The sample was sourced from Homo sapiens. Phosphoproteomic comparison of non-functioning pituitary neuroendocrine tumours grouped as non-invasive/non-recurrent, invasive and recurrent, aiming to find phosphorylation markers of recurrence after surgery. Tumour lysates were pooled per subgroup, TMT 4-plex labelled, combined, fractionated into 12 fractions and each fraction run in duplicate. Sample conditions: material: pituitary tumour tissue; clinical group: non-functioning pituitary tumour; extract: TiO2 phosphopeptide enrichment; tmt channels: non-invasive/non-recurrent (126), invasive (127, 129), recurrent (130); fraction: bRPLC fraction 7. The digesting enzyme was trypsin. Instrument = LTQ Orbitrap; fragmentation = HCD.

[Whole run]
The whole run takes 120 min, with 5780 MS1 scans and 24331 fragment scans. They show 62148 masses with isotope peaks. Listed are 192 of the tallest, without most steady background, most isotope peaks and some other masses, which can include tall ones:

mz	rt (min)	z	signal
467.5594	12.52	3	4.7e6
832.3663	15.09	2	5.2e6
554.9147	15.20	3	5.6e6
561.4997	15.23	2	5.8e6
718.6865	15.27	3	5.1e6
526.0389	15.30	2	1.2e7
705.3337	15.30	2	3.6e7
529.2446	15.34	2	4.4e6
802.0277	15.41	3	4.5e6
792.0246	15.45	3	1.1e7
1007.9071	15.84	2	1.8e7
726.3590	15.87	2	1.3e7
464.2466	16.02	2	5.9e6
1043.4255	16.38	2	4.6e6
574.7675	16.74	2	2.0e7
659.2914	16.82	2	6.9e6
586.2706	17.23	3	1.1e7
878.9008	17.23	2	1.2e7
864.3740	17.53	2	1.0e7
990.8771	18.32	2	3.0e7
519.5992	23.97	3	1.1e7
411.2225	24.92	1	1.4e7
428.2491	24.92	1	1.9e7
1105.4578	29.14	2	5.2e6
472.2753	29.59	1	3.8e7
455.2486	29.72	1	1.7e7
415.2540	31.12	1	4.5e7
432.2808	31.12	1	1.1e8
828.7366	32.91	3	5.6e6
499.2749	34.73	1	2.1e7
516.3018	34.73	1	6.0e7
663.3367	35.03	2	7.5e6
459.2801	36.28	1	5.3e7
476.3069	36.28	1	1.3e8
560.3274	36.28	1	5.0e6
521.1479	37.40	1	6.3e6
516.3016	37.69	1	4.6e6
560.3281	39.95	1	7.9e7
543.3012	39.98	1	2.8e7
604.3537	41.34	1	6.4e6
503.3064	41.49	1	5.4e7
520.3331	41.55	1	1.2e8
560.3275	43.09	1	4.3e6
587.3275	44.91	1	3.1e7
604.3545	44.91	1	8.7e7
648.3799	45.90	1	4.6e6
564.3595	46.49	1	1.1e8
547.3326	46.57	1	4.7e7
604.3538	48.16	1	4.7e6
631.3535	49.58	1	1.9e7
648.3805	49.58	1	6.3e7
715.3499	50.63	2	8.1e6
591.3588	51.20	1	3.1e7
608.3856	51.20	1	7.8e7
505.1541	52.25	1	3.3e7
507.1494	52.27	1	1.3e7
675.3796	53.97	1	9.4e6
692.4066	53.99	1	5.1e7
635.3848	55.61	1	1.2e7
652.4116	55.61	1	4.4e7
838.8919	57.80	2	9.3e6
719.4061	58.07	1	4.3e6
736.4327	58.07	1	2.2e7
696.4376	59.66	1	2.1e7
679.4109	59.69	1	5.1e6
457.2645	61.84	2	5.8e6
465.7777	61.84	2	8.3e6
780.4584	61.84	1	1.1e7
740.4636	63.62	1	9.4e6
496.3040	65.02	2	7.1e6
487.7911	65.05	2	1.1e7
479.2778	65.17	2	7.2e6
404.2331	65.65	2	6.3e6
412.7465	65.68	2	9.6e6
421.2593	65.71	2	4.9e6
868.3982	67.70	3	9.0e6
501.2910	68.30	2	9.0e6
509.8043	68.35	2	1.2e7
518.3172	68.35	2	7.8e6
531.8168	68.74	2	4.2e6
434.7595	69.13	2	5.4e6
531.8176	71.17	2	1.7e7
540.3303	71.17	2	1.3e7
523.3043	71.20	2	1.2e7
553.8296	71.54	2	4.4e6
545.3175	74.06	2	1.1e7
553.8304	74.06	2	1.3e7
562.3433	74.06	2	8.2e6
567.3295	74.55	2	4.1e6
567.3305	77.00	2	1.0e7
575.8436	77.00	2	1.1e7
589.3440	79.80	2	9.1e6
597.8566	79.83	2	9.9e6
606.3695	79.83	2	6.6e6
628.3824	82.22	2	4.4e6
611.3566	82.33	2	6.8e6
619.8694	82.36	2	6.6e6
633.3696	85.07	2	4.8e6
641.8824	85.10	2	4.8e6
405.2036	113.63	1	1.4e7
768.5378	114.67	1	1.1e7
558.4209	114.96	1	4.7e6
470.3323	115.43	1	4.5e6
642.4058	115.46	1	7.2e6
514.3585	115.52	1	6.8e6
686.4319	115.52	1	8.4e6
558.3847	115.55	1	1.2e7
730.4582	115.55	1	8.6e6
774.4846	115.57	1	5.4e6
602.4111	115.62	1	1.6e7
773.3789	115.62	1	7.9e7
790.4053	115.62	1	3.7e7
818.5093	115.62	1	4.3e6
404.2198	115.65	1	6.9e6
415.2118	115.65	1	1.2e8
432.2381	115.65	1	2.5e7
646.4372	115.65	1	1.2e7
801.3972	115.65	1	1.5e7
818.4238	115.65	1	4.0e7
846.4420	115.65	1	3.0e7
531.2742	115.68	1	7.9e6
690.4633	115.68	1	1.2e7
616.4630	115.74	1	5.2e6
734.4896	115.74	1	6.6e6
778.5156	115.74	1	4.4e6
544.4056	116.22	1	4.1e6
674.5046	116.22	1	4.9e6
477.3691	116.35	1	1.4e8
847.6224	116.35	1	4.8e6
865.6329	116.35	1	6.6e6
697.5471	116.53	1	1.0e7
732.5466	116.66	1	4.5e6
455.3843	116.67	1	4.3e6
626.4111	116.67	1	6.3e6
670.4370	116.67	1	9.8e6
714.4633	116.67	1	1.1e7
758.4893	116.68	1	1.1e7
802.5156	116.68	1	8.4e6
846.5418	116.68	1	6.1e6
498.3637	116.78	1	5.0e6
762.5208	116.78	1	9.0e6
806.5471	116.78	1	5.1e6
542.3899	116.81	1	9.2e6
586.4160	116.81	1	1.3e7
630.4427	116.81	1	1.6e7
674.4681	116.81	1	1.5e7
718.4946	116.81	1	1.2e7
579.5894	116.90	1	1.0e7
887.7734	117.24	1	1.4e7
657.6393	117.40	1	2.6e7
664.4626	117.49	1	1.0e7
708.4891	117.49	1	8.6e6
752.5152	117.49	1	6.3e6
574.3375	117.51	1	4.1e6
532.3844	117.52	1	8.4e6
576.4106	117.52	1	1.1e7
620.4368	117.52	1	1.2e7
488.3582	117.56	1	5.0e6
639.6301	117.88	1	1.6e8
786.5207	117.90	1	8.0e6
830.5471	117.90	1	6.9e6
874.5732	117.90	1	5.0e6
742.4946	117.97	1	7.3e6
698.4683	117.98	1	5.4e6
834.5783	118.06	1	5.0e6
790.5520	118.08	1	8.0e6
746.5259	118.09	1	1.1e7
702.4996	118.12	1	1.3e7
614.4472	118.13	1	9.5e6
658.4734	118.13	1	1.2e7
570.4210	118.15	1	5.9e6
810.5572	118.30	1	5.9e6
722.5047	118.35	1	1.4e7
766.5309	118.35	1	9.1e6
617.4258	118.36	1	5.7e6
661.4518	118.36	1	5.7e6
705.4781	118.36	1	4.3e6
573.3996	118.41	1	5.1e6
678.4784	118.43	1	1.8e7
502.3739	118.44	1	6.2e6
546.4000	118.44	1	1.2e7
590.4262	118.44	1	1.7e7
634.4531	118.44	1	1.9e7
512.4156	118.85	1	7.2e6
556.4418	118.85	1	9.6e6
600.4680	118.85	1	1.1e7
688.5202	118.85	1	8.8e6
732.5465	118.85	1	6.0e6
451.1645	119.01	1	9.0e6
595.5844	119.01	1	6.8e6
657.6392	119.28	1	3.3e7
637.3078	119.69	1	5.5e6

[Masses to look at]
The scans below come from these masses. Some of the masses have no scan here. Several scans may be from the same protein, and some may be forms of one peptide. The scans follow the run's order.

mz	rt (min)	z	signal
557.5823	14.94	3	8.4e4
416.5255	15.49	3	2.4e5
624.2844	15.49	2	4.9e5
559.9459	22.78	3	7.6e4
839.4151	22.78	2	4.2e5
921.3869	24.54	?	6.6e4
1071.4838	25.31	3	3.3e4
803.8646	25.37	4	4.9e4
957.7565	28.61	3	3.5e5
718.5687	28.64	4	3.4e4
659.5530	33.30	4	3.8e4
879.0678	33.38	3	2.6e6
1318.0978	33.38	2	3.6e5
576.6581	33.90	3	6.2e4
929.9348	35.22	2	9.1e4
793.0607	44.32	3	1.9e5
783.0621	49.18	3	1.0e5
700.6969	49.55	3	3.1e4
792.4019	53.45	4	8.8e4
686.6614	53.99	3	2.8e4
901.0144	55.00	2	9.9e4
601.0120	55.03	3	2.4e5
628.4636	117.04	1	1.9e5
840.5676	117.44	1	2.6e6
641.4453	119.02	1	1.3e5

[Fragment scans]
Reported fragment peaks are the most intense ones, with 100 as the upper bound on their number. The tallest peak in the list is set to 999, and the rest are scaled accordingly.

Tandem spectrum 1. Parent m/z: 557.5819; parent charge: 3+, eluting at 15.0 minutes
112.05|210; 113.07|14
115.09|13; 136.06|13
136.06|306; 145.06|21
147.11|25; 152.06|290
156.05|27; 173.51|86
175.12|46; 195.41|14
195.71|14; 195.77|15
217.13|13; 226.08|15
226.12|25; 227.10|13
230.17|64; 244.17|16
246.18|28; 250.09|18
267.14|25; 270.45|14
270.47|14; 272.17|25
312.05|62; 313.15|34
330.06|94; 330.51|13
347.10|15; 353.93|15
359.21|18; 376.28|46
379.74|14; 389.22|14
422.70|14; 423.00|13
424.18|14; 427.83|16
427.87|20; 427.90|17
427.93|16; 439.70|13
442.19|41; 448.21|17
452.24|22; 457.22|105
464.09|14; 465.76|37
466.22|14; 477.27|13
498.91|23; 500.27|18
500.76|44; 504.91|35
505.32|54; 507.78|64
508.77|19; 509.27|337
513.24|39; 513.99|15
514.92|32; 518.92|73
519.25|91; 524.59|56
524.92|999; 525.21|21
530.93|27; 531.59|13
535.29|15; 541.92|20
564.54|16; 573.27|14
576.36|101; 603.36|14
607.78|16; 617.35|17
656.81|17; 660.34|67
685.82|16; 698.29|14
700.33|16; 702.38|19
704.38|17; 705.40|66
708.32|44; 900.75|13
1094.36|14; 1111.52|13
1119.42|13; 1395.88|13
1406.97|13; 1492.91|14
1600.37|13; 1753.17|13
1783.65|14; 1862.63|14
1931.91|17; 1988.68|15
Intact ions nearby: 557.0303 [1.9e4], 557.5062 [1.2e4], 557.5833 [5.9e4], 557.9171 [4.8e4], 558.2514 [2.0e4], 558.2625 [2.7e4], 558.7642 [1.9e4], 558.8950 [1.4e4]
Peak identities:
mz,ion
175.12,y1+
230.17,cleaved tag
359.21,b1+
422.70,y7++
457.22,y8-H3PO4++
524.92,parent-H3PO4+++
573.27,y5+
607.78,y11-H3PO4++
660.34,b4+
Leading candidate: (tmt)-ESVDS(ph)RDSSHSR
P(correct): 85%
Source protein: Thyroid hormone receptor-associated protein 3 (THRAP3, Q9Y2W1)

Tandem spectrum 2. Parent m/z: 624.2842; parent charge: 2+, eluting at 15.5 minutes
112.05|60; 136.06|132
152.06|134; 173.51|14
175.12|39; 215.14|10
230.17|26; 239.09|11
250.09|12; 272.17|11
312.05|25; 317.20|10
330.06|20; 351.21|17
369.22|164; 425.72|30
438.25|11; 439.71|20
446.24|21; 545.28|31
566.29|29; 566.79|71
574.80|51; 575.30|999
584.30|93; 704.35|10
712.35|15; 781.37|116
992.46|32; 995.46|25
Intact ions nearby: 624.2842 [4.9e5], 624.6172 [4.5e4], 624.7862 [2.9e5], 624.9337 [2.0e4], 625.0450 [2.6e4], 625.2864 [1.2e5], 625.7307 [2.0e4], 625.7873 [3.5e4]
Peak identities:
mz,ion
175.12,y1+
230.17,cleaved tag
272.17,y2+
317.20,b1+
351.21,y3-H2O+
369.22,y3+
438.25,y4-H3PO4+
439.71,b6-H3PO4++
446.24,b2+
704.35,y6-H3PO4+
712.35,b4+
781.37,b5-H3PO4+
Leading candidate: (tmt)-SEEHS(ph)PPR
P(correct): 99%
Source protein: RNA-binding protein 12B (RBM12B, Q8IXT5)

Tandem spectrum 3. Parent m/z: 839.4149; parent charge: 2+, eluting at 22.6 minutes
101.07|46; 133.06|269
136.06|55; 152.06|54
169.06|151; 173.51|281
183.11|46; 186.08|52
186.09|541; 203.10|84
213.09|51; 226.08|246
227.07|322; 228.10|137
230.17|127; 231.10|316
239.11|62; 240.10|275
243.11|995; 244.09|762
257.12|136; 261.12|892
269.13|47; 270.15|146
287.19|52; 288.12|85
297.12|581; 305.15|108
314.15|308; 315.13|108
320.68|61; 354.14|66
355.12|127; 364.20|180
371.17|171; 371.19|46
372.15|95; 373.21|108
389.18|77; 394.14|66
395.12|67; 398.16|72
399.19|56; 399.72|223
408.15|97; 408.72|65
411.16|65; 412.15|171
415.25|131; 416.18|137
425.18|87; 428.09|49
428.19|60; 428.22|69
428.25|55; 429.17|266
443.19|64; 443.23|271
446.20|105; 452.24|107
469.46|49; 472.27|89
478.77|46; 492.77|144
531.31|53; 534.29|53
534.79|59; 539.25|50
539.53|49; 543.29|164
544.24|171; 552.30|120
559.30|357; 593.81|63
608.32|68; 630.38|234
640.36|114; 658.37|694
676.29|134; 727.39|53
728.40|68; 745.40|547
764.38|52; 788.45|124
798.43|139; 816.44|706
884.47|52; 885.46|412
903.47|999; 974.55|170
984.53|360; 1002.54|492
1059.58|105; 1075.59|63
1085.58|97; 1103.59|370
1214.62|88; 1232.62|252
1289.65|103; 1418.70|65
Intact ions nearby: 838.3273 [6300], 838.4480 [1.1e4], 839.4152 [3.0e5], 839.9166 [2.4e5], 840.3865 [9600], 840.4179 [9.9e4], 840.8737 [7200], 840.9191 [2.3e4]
Peak identities:
mz,ion
101.07,imm. Q
133.06,y1+
186.09,internal QG
203.10,internal TE-CO
213.09,internal TE-H2O
230.17,cleaved tag
231.10,internal TE
243.11,y2-H2O+
244.09,y2-NH3+
257.12,internal QQ
261.12,y2+
287.19,b1+
288.12,internal TEG
297.12,internal EGQ-H2O
314.15,internal GQQ
315.13,internal EGQ
371.17,y3-H2O+
372.15,y3-NH3+
389.18,y3+
415.25,b2+
416.18,internal TEGQ
428.19,y4-H2O+
429.17,y4-NH3+
443.19,internal EGQQ
446.20,y4+
472.27,b3+
531.31,a4+
559.30,b4+
630.38,a5+
640.36,b5-H2O+
658.37,b5+
676.29,y6+
727.39,b6-H2O+
745.40,b6+
788.45,a7+
798.43,b7-H2O+
816.44,b7+
885.46,b8-H2O+
903.47,b8+
974.55,a9+
984.53,b9-H2O+
1002.54,b9+
1075.59,a10+
1085.58,b10-H2O+
1103.59,b10+
1214.62,b11-H2O+
1232.62,b11+
1289.65,b12+
Leading candidate: (tmt)-GQGSVSASVTEGQQN
P(correct): 99%
Source protein: Protein SEC13 homolog (SEC13, P55735)

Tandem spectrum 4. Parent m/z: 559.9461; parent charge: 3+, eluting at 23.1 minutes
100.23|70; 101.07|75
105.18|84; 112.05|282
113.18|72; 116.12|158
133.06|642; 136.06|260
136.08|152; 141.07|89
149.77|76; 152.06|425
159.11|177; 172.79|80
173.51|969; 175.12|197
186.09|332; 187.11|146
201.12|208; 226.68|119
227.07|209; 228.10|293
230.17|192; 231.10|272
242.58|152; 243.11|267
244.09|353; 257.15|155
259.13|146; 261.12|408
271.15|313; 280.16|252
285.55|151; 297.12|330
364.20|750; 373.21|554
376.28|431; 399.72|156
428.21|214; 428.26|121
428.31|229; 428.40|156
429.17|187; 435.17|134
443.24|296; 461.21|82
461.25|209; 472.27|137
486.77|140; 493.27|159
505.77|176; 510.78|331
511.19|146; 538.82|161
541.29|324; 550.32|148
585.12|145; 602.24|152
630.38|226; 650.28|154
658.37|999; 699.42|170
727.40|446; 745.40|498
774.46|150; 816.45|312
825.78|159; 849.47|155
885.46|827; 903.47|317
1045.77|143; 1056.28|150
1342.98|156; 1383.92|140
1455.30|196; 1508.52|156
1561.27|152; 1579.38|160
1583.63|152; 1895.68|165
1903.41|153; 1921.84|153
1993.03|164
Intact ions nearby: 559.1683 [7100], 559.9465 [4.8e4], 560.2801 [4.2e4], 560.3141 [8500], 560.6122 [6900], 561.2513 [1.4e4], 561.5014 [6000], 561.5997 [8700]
The same neutral mass as scan 3, at another charge and at about the same time. The peaks in common include scan 3's b3+, b5+, b6+, b7+, b8+, y1+ and y2+.
Peak identities:
mz,ion
101.07,imm. Q
133.06,y1+
230.17,cleaved tag
243.11,y2-H2O+
244.09,y2-NH3+
261.12,y2+
429.17,y4-NH3+
472.27,b3+
541.29,b4-H2O+
630.38,a5+
658.37,b5+
727.40,b6-H2O+
745.40,b6+
816.45,b7+
885.46,b8-H2O+
903.47,b8+
Leading candidate: (tmt)-GQGSVSASVTEGQQN
P(correct): 99%
Source protein: Protein SEC13 homolog (SEC13, P55735)

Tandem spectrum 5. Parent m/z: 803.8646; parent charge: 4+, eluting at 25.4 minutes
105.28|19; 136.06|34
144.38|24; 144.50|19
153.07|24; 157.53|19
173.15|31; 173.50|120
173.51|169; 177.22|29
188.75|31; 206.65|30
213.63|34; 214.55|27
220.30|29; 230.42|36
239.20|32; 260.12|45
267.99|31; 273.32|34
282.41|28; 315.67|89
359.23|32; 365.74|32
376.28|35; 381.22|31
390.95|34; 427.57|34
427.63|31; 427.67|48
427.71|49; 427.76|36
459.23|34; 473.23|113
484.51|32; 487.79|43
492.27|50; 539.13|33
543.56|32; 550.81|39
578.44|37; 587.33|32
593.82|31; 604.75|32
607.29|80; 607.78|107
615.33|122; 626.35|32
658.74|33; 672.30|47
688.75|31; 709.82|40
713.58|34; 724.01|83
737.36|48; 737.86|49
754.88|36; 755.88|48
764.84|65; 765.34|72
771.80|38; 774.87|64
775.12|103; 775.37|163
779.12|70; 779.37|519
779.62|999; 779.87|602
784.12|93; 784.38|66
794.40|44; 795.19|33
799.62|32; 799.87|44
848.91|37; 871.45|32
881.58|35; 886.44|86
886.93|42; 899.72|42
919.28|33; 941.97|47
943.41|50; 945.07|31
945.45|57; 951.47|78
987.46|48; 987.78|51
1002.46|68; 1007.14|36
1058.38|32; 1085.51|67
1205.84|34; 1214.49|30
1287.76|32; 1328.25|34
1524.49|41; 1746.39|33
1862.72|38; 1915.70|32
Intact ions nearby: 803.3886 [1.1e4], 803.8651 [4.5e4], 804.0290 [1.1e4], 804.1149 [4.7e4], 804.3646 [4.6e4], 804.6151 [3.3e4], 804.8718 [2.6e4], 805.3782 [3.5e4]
Peak identities:
mz,ion
315.67,b3++
359.23,y4++
473.23,b6++
487.79,y6++
550.81,y8-H3PO4++
607.78,b9++
615.33,y9-H3PO4++
672.30,b10++
737.36,y11-H3PO4++
737.86,y11-H3PO4++ iso1
764.84,b12++
765.34,b12++ iso1
779.37,parent-H3PO4++++
779.62,parent-H3PO4++++ iso1
779.87,parent-H3PO4++++ iso2
886.44,y14-H3PO4++
943.41,b15++
945.45,b6+
1085.51,y18-H3PO4++
Leading candidate: (tmt)-REDEGEPGDEGQLEDEGS(ph)QEK(tmt)QGR
P(correct): 90%
Source protein: Transcription elongation factor A protein-like 3 (TCEAL3, Q969E4)

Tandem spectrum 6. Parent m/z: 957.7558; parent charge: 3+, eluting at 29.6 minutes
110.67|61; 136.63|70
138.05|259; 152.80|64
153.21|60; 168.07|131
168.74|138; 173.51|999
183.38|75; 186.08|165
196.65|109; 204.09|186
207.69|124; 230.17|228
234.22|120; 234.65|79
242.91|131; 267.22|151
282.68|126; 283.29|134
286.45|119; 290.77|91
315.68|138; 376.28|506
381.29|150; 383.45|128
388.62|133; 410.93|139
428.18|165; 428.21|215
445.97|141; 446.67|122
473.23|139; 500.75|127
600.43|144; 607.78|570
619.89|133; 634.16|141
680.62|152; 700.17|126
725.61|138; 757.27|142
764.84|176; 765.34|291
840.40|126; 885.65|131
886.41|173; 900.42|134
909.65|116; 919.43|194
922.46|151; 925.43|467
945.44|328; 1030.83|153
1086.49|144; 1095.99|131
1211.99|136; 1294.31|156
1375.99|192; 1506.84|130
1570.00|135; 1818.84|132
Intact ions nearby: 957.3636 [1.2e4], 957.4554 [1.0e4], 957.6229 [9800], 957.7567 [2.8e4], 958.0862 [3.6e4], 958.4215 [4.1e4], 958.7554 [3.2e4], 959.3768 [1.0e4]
Against scan 5, the neutral mass is about 341.18 Da lighter. Shared peaks include that scan's b3++, b6+, b6++, b9++ and b12++.
Peak identities:
mz,ion
230.17,cleaved tag
315.68,b3++
376.28,y1+
473.23,b6++
607.78,b9++
764.84,b12++
765.34,b12++ iso1
945.44,b6+
Leading candidate: (tmt)-REDEGEPGDEGQLEDEGS(ph)QEK(tmt)
P(correct): 90%
Source protein: Transcription elongation factor A protein-like 3 (TCEAL3, Q969E4)

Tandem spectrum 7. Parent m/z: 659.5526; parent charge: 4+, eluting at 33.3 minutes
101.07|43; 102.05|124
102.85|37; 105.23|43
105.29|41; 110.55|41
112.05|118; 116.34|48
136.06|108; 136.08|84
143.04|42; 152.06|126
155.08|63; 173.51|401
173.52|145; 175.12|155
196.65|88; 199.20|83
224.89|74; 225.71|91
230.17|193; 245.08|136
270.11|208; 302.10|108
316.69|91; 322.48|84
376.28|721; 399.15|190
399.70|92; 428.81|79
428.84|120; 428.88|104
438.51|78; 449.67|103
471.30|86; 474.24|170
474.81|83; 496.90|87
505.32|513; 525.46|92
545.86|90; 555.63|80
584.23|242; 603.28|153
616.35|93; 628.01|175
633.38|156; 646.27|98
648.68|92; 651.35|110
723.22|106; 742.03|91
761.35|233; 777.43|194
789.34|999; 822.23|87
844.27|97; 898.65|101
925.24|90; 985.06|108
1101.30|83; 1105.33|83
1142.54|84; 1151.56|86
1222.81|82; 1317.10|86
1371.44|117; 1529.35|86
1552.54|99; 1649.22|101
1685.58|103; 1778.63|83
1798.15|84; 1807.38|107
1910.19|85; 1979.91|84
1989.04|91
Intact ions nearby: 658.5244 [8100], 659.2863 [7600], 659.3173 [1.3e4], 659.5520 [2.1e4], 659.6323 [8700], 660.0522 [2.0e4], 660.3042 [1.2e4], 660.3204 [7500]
Peak identities:
mz,ion
101.07,imm. Q
102.05,imm. E
230.17,cleaved tag
270.11,internal PGD
302.10,internal DEG
376.28,y1+
399.15,internal EPGD
474.24,b2+
505.32,y2+
584.23,internal PGDEGQ
603.28,b3+
616.35,y3-NH3+
633.38,y3+
761.35,a5+
777.43,y5+
789.34,b5+
Leading candidate: (tmt)-EDEGEPGDEGQLEDEGSQEK(tmt)
P(correct): 90%
Source protein: Transcription elongation factor A protein-like 3 (TCEAL3, Q969E4)

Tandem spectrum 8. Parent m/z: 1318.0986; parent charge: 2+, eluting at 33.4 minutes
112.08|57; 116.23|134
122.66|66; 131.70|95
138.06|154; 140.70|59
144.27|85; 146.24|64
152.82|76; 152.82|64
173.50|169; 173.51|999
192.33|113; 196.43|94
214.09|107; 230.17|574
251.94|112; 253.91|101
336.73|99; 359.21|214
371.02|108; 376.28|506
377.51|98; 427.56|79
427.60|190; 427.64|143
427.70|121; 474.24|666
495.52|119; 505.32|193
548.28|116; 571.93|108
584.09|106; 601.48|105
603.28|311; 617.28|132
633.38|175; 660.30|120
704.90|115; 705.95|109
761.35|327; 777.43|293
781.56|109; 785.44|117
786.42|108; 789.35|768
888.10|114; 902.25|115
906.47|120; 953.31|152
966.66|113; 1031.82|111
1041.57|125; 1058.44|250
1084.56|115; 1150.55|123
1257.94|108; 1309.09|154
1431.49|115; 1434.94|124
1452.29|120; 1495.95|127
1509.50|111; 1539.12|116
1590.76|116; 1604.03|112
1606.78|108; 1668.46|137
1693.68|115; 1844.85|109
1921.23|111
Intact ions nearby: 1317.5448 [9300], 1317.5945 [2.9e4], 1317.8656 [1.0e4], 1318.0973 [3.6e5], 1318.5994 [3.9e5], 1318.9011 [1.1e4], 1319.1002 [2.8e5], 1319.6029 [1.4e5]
Same neutral mass as scan 7, at another charge and at about the same time. Shared peaks include scan 7's b2+, b3+, b5+, y1+, y2+, y3+ and y5+.
Peak identities:
mz,ion
230.17,cleaved tag
359.21,b1+
376.28,y1+
474.24,b2+
505.32,y2+
603.28,b3+
633.38,y3+
660.30,b4+
761.35,a5+
777.43,y5+
789.35,b5+
906.47,y6+
1058.44,b8+
1309.09,parent-H2O++
Leading candidate: (tmt)-EDEGEPGDEGQLEDEGSQEK(tmt)
P(correct): 99%
Source protein: Transcription elongation factor A protein-like 3 (TCEAL3, Q969E4)

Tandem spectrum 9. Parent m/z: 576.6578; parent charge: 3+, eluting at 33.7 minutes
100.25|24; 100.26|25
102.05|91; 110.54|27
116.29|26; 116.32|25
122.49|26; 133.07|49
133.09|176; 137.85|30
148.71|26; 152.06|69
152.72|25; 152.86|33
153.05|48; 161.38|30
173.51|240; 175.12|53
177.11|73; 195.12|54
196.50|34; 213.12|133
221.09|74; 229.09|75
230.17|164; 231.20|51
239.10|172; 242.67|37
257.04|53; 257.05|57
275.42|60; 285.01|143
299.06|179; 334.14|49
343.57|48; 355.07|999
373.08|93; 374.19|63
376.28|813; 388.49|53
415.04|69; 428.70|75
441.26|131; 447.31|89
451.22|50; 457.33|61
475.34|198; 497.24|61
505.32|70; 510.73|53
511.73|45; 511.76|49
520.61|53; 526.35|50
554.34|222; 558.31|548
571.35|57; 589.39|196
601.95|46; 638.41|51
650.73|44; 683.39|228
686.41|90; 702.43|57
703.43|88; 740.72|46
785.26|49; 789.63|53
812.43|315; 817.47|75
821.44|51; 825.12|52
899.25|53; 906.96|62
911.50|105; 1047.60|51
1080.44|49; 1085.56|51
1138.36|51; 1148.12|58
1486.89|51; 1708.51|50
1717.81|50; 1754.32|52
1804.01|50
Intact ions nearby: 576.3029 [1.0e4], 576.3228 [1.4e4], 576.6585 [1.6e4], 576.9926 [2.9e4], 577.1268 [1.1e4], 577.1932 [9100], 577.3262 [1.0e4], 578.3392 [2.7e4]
Peak identities:
mz,ion
102.05,imm. E
230.17,cleaved tag
376.28,y1+
441.26,b4+
457.33,y2-H2O+
475.34,y2+
526.35,a5+
554.34,b5+
589.39,y3+
683.39,b6+
686.41,y4-NH3+
703.43,y4+
812.43,b7+
817.47,y5+
911.50,b8+
Leading candidate: RVNAIEEVNNNVK(tmt)
P(correct): 99%
Source protein: ADP-ribosylation factor-binding protein GGA1 (GGA1, Q9UJY5)

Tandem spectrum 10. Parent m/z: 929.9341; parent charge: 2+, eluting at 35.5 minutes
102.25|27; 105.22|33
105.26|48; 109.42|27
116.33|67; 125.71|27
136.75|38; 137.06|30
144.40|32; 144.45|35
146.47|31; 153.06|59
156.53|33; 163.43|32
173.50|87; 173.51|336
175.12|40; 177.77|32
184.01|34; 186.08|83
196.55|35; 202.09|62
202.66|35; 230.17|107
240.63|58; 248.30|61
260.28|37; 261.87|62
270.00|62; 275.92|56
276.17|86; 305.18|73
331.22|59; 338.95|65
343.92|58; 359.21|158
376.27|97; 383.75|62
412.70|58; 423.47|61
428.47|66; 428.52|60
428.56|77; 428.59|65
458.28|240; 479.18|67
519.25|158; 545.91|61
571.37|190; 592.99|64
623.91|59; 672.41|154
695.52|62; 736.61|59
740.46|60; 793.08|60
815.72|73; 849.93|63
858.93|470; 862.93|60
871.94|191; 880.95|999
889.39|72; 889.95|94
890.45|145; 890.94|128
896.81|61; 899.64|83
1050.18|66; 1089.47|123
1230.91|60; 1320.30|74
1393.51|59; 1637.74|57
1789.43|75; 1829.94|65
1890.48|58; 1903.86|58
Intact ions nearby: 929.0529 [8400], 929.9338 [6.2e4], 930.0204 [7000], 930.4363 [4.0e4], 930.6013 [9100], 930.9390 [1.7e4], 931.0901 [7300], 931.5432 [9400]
Peak identities:
mz,ion
175.12,y1+
230.17,cleaved tag
276.17,y2+
331.22,a1+
359.21,b1+
458.28,b2+
519.25,y4+
571.37,b3+
672.41,b4+
880.95,parent-H3PO4++
1089.47,y10-H3PO4+
Leading candidate: (tmt)-EVLTPTS(ph)TSDNETR
P(correct): 40%
Could also be: (tmt)-EVLTPTSTS(ph)DNETR, probability 30%; (tmt)-EVLTPT(ph)STSDNETR, probability 15%; (tmt)-EVLTPTST(ph)SDNETR, probability 15%
Positional isomers that this scan does not fully resolve.
Source protein: Ubiquitin carboxyl-terminal hydrolase 34 (USP34, Q70CQ2)

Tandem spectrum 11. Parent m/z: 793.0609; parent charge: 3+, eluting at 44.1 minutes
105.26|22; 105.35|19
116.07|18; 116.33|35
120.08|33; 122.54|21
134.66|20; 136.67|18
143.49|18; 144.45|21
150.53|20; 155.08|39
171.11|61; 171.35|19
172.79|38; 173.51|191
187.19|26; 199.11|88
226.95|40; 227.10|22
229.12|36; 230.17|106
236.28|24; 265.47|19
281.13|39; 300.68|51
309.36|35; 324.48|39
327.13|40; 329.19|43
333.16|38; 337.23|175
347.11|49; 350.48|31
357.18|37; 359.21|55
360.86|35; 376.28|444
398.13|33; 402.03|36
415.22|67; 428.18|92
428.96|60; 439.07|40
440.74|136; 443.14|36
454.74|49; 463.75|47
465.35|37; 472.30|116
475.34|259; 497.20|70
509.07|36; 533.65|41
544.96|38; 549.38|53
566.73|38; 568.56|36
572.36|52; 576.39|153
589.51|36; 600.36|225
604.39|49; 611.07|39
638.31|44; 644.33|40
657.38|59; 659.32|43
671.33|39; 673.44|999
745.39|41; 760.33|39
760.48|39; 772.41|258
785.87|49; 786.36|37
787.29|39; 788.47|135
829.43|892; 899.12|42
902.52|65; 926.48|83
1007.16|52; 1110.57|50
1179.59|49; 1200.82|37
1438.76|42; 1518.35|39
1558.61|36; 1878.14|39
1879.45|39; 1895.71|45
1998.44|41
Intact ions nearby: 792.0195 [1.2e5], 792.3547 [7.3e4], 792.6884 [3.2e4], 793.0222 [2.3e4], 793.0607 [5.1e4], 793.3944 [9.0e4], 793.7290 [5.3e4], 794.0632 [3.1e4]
Peak identities:
mz,ion
155.08,internal GP
171.11,internal PT-CO
199.11,internal PT
230.17,cleaved tag
327.13,internal NDP
337.23,y4++
359.21,b1+
376.28,y1+
428.18,internal PTND
472.30,b2+
475.34,y2+
572.36,a3+
576.39,y3+
600.36,b3+
657.38,b4+
673.44,y4+
772.41,b5+
788.47,y5+
829.43,b6+
902.52,y6+
926.48,b7+
1110.57,b9+
1179.59,b10-H3PO4+
Leading candidate: (tmt)-ELQGDGPPSS(ph)PTNDPTVK(tmt)
P(correct): 90%
Source protein: Chromodomain-helicase-DNA-binding protein 3 (CHD3, Q12873)

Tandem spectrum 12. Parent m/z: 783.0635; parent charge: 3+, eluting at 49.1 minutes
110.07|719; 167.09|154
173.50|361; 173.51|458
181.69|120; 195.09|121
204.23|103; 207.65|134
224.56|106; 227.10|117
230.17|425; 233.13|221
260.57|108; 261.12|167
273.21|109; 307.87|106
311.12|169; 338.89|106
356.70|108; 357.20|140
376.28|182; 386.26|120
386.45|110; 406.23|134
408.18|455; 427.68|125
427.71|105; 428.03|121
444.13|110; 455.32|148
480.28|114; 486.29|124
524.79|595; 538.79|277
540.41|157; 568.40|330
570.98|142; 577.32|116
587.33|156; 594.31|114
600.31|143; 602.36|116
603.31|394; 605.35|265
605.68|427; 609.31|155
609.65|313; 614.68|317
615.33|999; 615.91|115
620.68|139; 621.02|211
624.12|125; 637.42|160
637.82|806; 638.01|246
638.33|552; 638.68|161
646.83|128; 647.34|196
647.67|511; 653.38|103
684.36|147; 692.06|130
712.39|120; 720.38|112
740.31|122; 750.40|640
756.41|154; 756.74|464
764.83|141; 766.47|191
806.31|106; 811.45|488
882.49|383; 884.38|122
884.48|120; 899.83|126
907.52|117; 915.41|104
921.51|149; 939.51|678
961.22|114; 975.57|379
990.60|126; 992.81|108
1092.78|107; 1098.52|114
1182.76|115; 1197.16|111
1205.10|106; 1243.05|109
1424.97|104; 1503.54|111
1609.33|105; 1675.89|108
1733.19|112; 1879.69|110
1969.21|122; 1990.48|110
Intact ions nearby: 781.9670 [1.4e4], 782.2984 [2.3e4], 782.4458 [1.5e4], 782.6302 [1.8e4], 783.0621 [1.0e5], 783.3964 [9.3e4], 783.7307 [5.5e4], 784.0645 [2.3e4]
Peak identities:
mz,ion
110.07,imm. H
230.17,cleaved tag
273.21,a1+
311.12,y2+
408.18,y3+
486.29,b3+
538.79,b9++
568.40,internal PK(tmt)I
587.33,a4+
603.31,b10++
615.33,b4+
637.82,b11-H3PO4++
684.36,y10-H3PO4++
712.39,b5+
750.40,parent-H3PO4+++
811.45,b6+
882.49,b7+
939.51,b8+
975.57,y6+
Leading candidate: (tmt)-AQGEPVAGHES(ph)PK(tmt)IPYE
P(correct): 99%
Source protein: Protein transport protein Sec31A (SEC31A, O94979)

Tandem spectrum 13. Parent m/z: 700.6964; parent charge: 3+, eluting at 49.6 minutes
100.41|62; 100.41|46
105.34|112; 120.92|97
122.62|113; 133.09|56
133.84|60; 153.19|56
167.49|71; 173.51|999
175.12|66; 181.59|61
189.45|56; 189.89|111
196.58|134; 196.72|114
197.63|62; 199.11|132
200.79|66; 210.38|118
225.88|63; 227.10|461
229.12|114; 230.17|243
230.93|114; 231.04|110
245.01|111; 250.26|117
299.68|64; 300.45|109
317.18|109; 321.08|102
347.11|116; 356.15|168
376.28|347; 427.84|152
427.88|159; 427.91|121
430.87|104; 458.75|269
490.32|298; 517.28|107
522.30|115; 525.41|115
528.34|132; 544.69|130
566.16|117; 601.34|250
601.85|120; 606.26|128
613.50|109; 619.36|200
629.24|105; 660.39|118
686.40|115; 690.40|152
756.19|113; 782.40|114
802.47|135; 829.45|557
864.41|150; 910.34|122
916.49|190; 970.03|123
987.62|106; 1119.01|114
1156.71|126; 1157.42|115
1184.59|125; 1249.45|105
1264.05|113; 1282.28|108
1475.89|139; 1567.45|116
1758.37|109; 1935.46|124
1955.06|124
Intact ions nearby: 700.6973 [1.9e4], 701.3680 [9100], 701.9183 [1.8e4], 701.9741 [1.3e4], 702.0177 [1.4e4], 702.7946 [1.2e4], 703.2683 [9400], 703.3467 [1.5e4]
Peak identities:
mz,ion
230.17,cleaved tag
356.15,internal EPE
376.28,y1+
458.75,y6++
490.32,y2+
601.34,b3+
619.36,y3+
690.40,y4+
829.45,b5+
916.49,y6+
1184.59,b8+
Leading candidate: (tmt)-Q(deam)LEVEPEEPEAENK(tmt)
P(correct): 98%
Source protein: Lon protease homolog, mitochondrial (LONP1, P36776)

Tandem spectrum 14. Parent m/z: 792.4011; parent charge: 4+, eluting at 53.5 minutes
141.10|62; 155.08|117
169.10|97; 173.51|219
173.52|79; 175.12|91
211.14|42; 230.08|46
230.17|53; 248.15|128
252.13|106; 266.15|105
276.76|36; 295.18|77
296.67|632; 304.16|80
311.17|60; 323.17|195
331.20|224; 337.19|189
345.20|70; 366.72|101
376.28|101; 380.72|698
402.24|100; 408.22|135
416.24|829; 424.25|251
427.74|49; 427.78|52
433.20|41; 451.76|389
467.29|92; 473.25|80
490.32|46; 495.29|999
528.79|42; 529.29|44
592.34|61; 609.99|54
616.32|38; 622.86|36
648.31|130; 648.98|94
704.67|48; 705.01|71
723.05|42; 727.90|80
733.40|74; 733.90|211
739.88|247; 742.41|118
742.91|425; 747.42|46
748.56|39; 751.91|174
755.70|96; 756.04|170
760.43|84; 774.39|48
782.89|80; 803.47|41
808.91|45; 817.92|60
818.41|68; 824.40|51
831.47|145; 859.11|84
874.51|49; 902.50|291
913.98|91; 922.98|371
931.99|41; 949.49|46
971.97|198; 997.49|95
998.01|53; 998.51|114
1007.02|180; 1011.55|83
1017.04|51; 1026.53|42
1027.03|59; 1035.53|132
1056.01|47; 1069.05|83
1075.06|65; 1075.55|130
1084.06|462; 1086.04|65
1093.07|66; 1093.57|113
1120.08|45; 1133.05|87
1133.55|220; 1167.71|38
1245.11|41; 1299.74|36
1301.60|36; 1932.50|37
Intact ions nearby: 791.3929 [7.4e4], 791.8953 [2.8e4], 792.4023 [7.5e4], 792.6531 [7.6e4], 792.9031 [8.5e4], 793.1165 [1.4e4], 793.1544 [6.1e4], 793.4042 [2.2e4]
Peak identities:
mz,ion
141.10,internal AP-CO
155.08,internal PG
169.10,internal AP
175.12,y1+
211.14,internal PL
230.17,cleaved tag
248.15,b3++
252.13,internal PGP
266.15,internal APP
296.67,b4++
304.16,y2+
311.17,internal PAAA
323.17,internal PPQ
337.19,internal APPA
345.20,b5++
380.72,b6++
408.22,internal PPAAA
416.24,b7++
424.25,b2+
433.20,y3+
451.76,b8++
467.29,a3+
495.29,b3+
528.79,b10++
529.29,b10++ iso1
592.34,b4+
648.31,y16+++
739.88,y12++
755.70,y20+++
756.04,y20+++ iso1
760.43,b6+
774.39,y13-H3PO4++
803.47,a7+
817.92,y14-H3PO4++
818.41,y14-H3PO4++ iso1
831.47,b7+
874.51,a8+
902.50,b8+
922.98,y16-H3PO4++
971.97,y16++
997.49,y8+
1007.02,y18-H3PO4++
1035.53,y19-H3PO4++
1056.01,y18++
1084.06,y20-H3PO4++
1133.05,y20++
1133.55,y20++ iso1
Leading candidate: (tmt)-GHAPPAAAPGPAPLSS(ph)PVREPPQLEEER
P(correct): 95%
Source protein: Transmembrane protein 163 (TMEM163, Q8TC26)

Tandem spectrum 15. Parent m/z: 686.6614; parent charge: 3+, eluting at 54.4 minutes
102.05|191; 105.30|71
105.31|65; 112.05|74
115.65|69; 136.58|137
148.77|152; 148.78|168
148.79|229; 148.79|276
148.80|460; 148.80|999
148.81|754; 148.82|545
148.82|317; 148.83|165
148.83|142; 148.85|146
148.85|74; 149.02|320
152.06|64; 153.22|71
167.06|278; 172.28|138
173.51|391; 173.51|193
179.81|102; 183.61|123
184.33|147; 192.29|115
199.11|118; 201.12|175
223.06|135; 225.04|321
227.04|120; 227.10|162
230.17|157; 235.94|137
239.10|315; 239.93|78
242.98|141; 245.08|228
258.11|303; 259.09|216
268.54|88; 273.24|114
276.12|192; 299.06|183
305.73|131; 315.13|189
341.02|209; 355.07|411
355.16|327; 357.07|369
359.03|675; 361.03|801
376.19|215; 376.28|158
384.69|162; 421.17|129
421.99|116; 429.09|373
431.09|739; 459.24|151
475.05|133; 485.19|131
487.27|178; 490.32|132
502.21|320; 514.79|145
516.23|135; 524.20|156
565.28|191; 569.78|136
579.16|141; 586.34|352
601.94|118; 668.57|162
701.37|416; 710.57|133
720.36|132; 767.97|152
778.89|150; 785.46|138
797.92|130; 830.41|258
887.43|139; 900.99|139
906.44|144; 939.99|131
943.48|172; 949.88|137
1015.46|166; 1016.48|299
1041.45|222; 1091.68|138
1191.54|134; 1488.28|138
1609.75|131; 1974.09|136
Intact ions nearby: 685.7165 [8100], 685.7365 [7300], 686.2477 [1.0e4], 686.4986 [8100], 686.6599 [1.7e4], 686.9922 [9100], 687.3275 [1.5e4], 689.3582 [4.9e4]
Peak identities:
mz,ion
102.05,imm. E
230.17,cleaved tag
258.11,y2-H2O+
259.09,y2-NH3+
276.12,y2+
485.19,y4-NH3+
487.27,b3+
502.21,y4+
586.34,b4+
701.37,b5+
830.41,b6+
887.43,b7+
1016.48,b8+
Leading candidate: (tmt)-GEAVDEGEIAENLPEQE
P(correct): 90%
Source protein: Cytoplasmic dynein 1 heavy chain 1 (DYNC1H1, Q14204)

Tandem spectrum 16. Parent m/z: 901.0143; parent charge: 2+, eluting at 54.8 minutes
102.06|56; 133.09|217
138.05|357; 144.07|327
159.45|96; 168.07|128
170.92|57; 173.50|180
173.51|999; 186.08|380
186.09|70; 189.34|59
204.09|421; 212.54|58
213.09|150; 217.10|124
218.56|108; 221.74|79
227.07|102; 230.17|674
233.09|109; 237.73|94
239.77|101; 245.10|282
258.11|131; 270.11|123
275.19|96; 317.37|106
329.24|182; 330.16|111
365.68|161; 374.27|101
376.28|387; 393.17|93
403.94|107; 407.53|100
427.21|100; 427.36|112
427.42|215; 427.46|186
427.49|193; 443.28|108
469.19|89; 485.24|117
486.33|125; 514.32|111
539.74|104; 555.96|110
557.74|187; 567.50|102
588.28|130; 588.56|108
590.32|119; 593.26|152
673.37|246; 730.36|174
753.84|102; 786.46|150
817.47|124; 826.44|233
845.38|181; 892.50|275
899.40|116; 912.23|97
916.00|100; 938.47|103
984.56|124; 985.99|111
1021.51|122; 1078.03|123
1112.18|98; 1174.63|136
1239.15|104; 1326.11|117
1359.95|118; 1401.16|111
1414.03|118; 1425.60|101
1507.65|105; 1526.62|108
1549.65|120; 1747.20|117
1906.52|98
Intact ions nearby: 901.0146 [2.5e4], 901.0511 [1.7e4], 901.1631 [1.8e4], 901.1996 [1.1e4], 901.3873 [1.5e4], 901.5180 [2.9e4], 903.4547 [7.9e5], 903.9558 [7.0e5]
Relative to scan 9, the neutral mass is about 73.06 Da heavier. The peaks in common include that scan's y1+ and y5+. Shifted by that mass: that scan's b4+ to 514.32 (b3+ here), b8+ to 984.56 (b7+ here).
Peak identities:
mz,ion
102.06,imm. E
230.17,cleaved tag
329.24,b1+
376.28,y1+
443.28,b2+
486.33,a3+
514.32,b3+
817.47,y5+
892.50,parent-NH3++
984.56,b7+
1174.63,y8+
Leading candidate: (tmt)-VNAIEEVNNNVK(tmt)
P(correct): 90%
Source protein: ADP-ribosylation factor-binding protein GGA1 (GGA1, Q9UJY5)

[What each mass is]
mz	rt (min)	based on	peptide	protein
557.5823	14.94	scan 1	(tmt)-ESVDS(ph)RDSSHSR	THRAP3
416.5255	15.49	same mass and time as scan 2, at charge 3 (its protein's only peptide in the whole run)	(tmt)-SEEHS(ph)PPR	RBM12B (rests on one peptide)
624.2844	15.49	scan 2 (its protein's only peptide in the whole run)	(tmt)-SEEHS(ph)PPR	RBM12B (rests on one peptide)
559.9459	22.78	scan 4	(tmt)-GQGSVSASVTEGQQN	SEC13
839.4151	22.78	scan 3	(tmt)-GQGSVSASVTEGQQN	SEC13
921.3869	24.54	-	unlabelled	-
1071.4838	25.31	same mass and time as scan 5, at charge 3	(tmt)-REDEGEPGDEGQLEDEGS(ph)QEK(tmt)QGR	TCEAL3
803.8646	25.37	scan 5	(tmt)-REDEGEPGDEGQLEDEGS(ph)QEK(tmt)QGR	TCEAL3
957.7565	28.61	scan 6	(tmt)-REDEGEPGDEGQLEDEGS(ph)QEK(tmt)	TCEAL3
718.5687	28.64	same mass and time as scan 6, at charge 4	(tmt)-REDEGEPGDEGQLEDEGS(ph)QEK(tmt)	TCEAL3
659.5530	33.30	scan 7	(tmt)-EDEGEPGDEGQLEDEGSQEK(tmt)	TCEAL3
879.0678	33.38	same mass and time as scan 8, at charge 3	(tmt)-EDEGEPGDEGQLEDEGSQEK(tmt)	TCEAL3
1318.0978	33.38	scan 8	(tmt)-EDEGEPGDEGQLEDEGSQEK(tmt)	TCEAL3
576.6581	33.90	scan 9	RVNAIEEVNNNVK(tmt)	GGA1
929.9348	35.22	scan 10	(tmt)-EVLTPTS(ph)TSDNETR (site uncertain)	USP34
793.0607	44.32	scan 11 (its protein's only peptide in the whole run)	(tmt)-ELQGDGPPSS(ph)PTNDPTVK(tmt)	CHD3 (rests on one peptide)
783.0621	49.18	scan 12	(tmt)-AQGEPVAGHES(ph)PK(tmt)IPYE	SEC31A
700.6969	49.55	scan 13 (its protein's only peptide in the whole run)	(tmt)-Q(deam)LEVEPEEPEAENK(tmt)	LONP1 (rests on one peptide)
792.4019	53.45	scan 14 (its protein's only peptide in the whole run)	(tmt)-GHAPPAAAPGPAPLSS(ph)PVREPPQLEEER	TMEM163 (rests on one peptide)
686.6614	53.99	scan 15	(tmt)-GEAVDEGEIAENLPEQE	DYNC1H1
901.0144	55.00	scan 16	(tmt)-VNAIEEVNNNVK(tmt)	GGA1
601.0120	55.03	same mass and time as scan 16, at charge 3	(tmt)-VNAIEEVNNNVK(tmt)	GGA1
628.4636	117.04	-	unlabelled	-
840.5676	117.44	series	probably a PEG-type polymer or detergent, one of a series with steps of C2H4O	-
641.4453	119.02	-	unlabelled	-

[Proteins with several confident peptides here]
- Scans 5, 6, 7 and 8: 3 peptides of Transcription elongation factor A protein-like 3 (TCEAL3, Q969E4). These scans cover residues 48-71 of its 200 residues.
- Scans 9 and 16: 2 peptides of ADP-ribosylation factor-binding protein GGA1 (GGA1, Q9UJY5). These scans cover residues 214-226 of its 639 residues.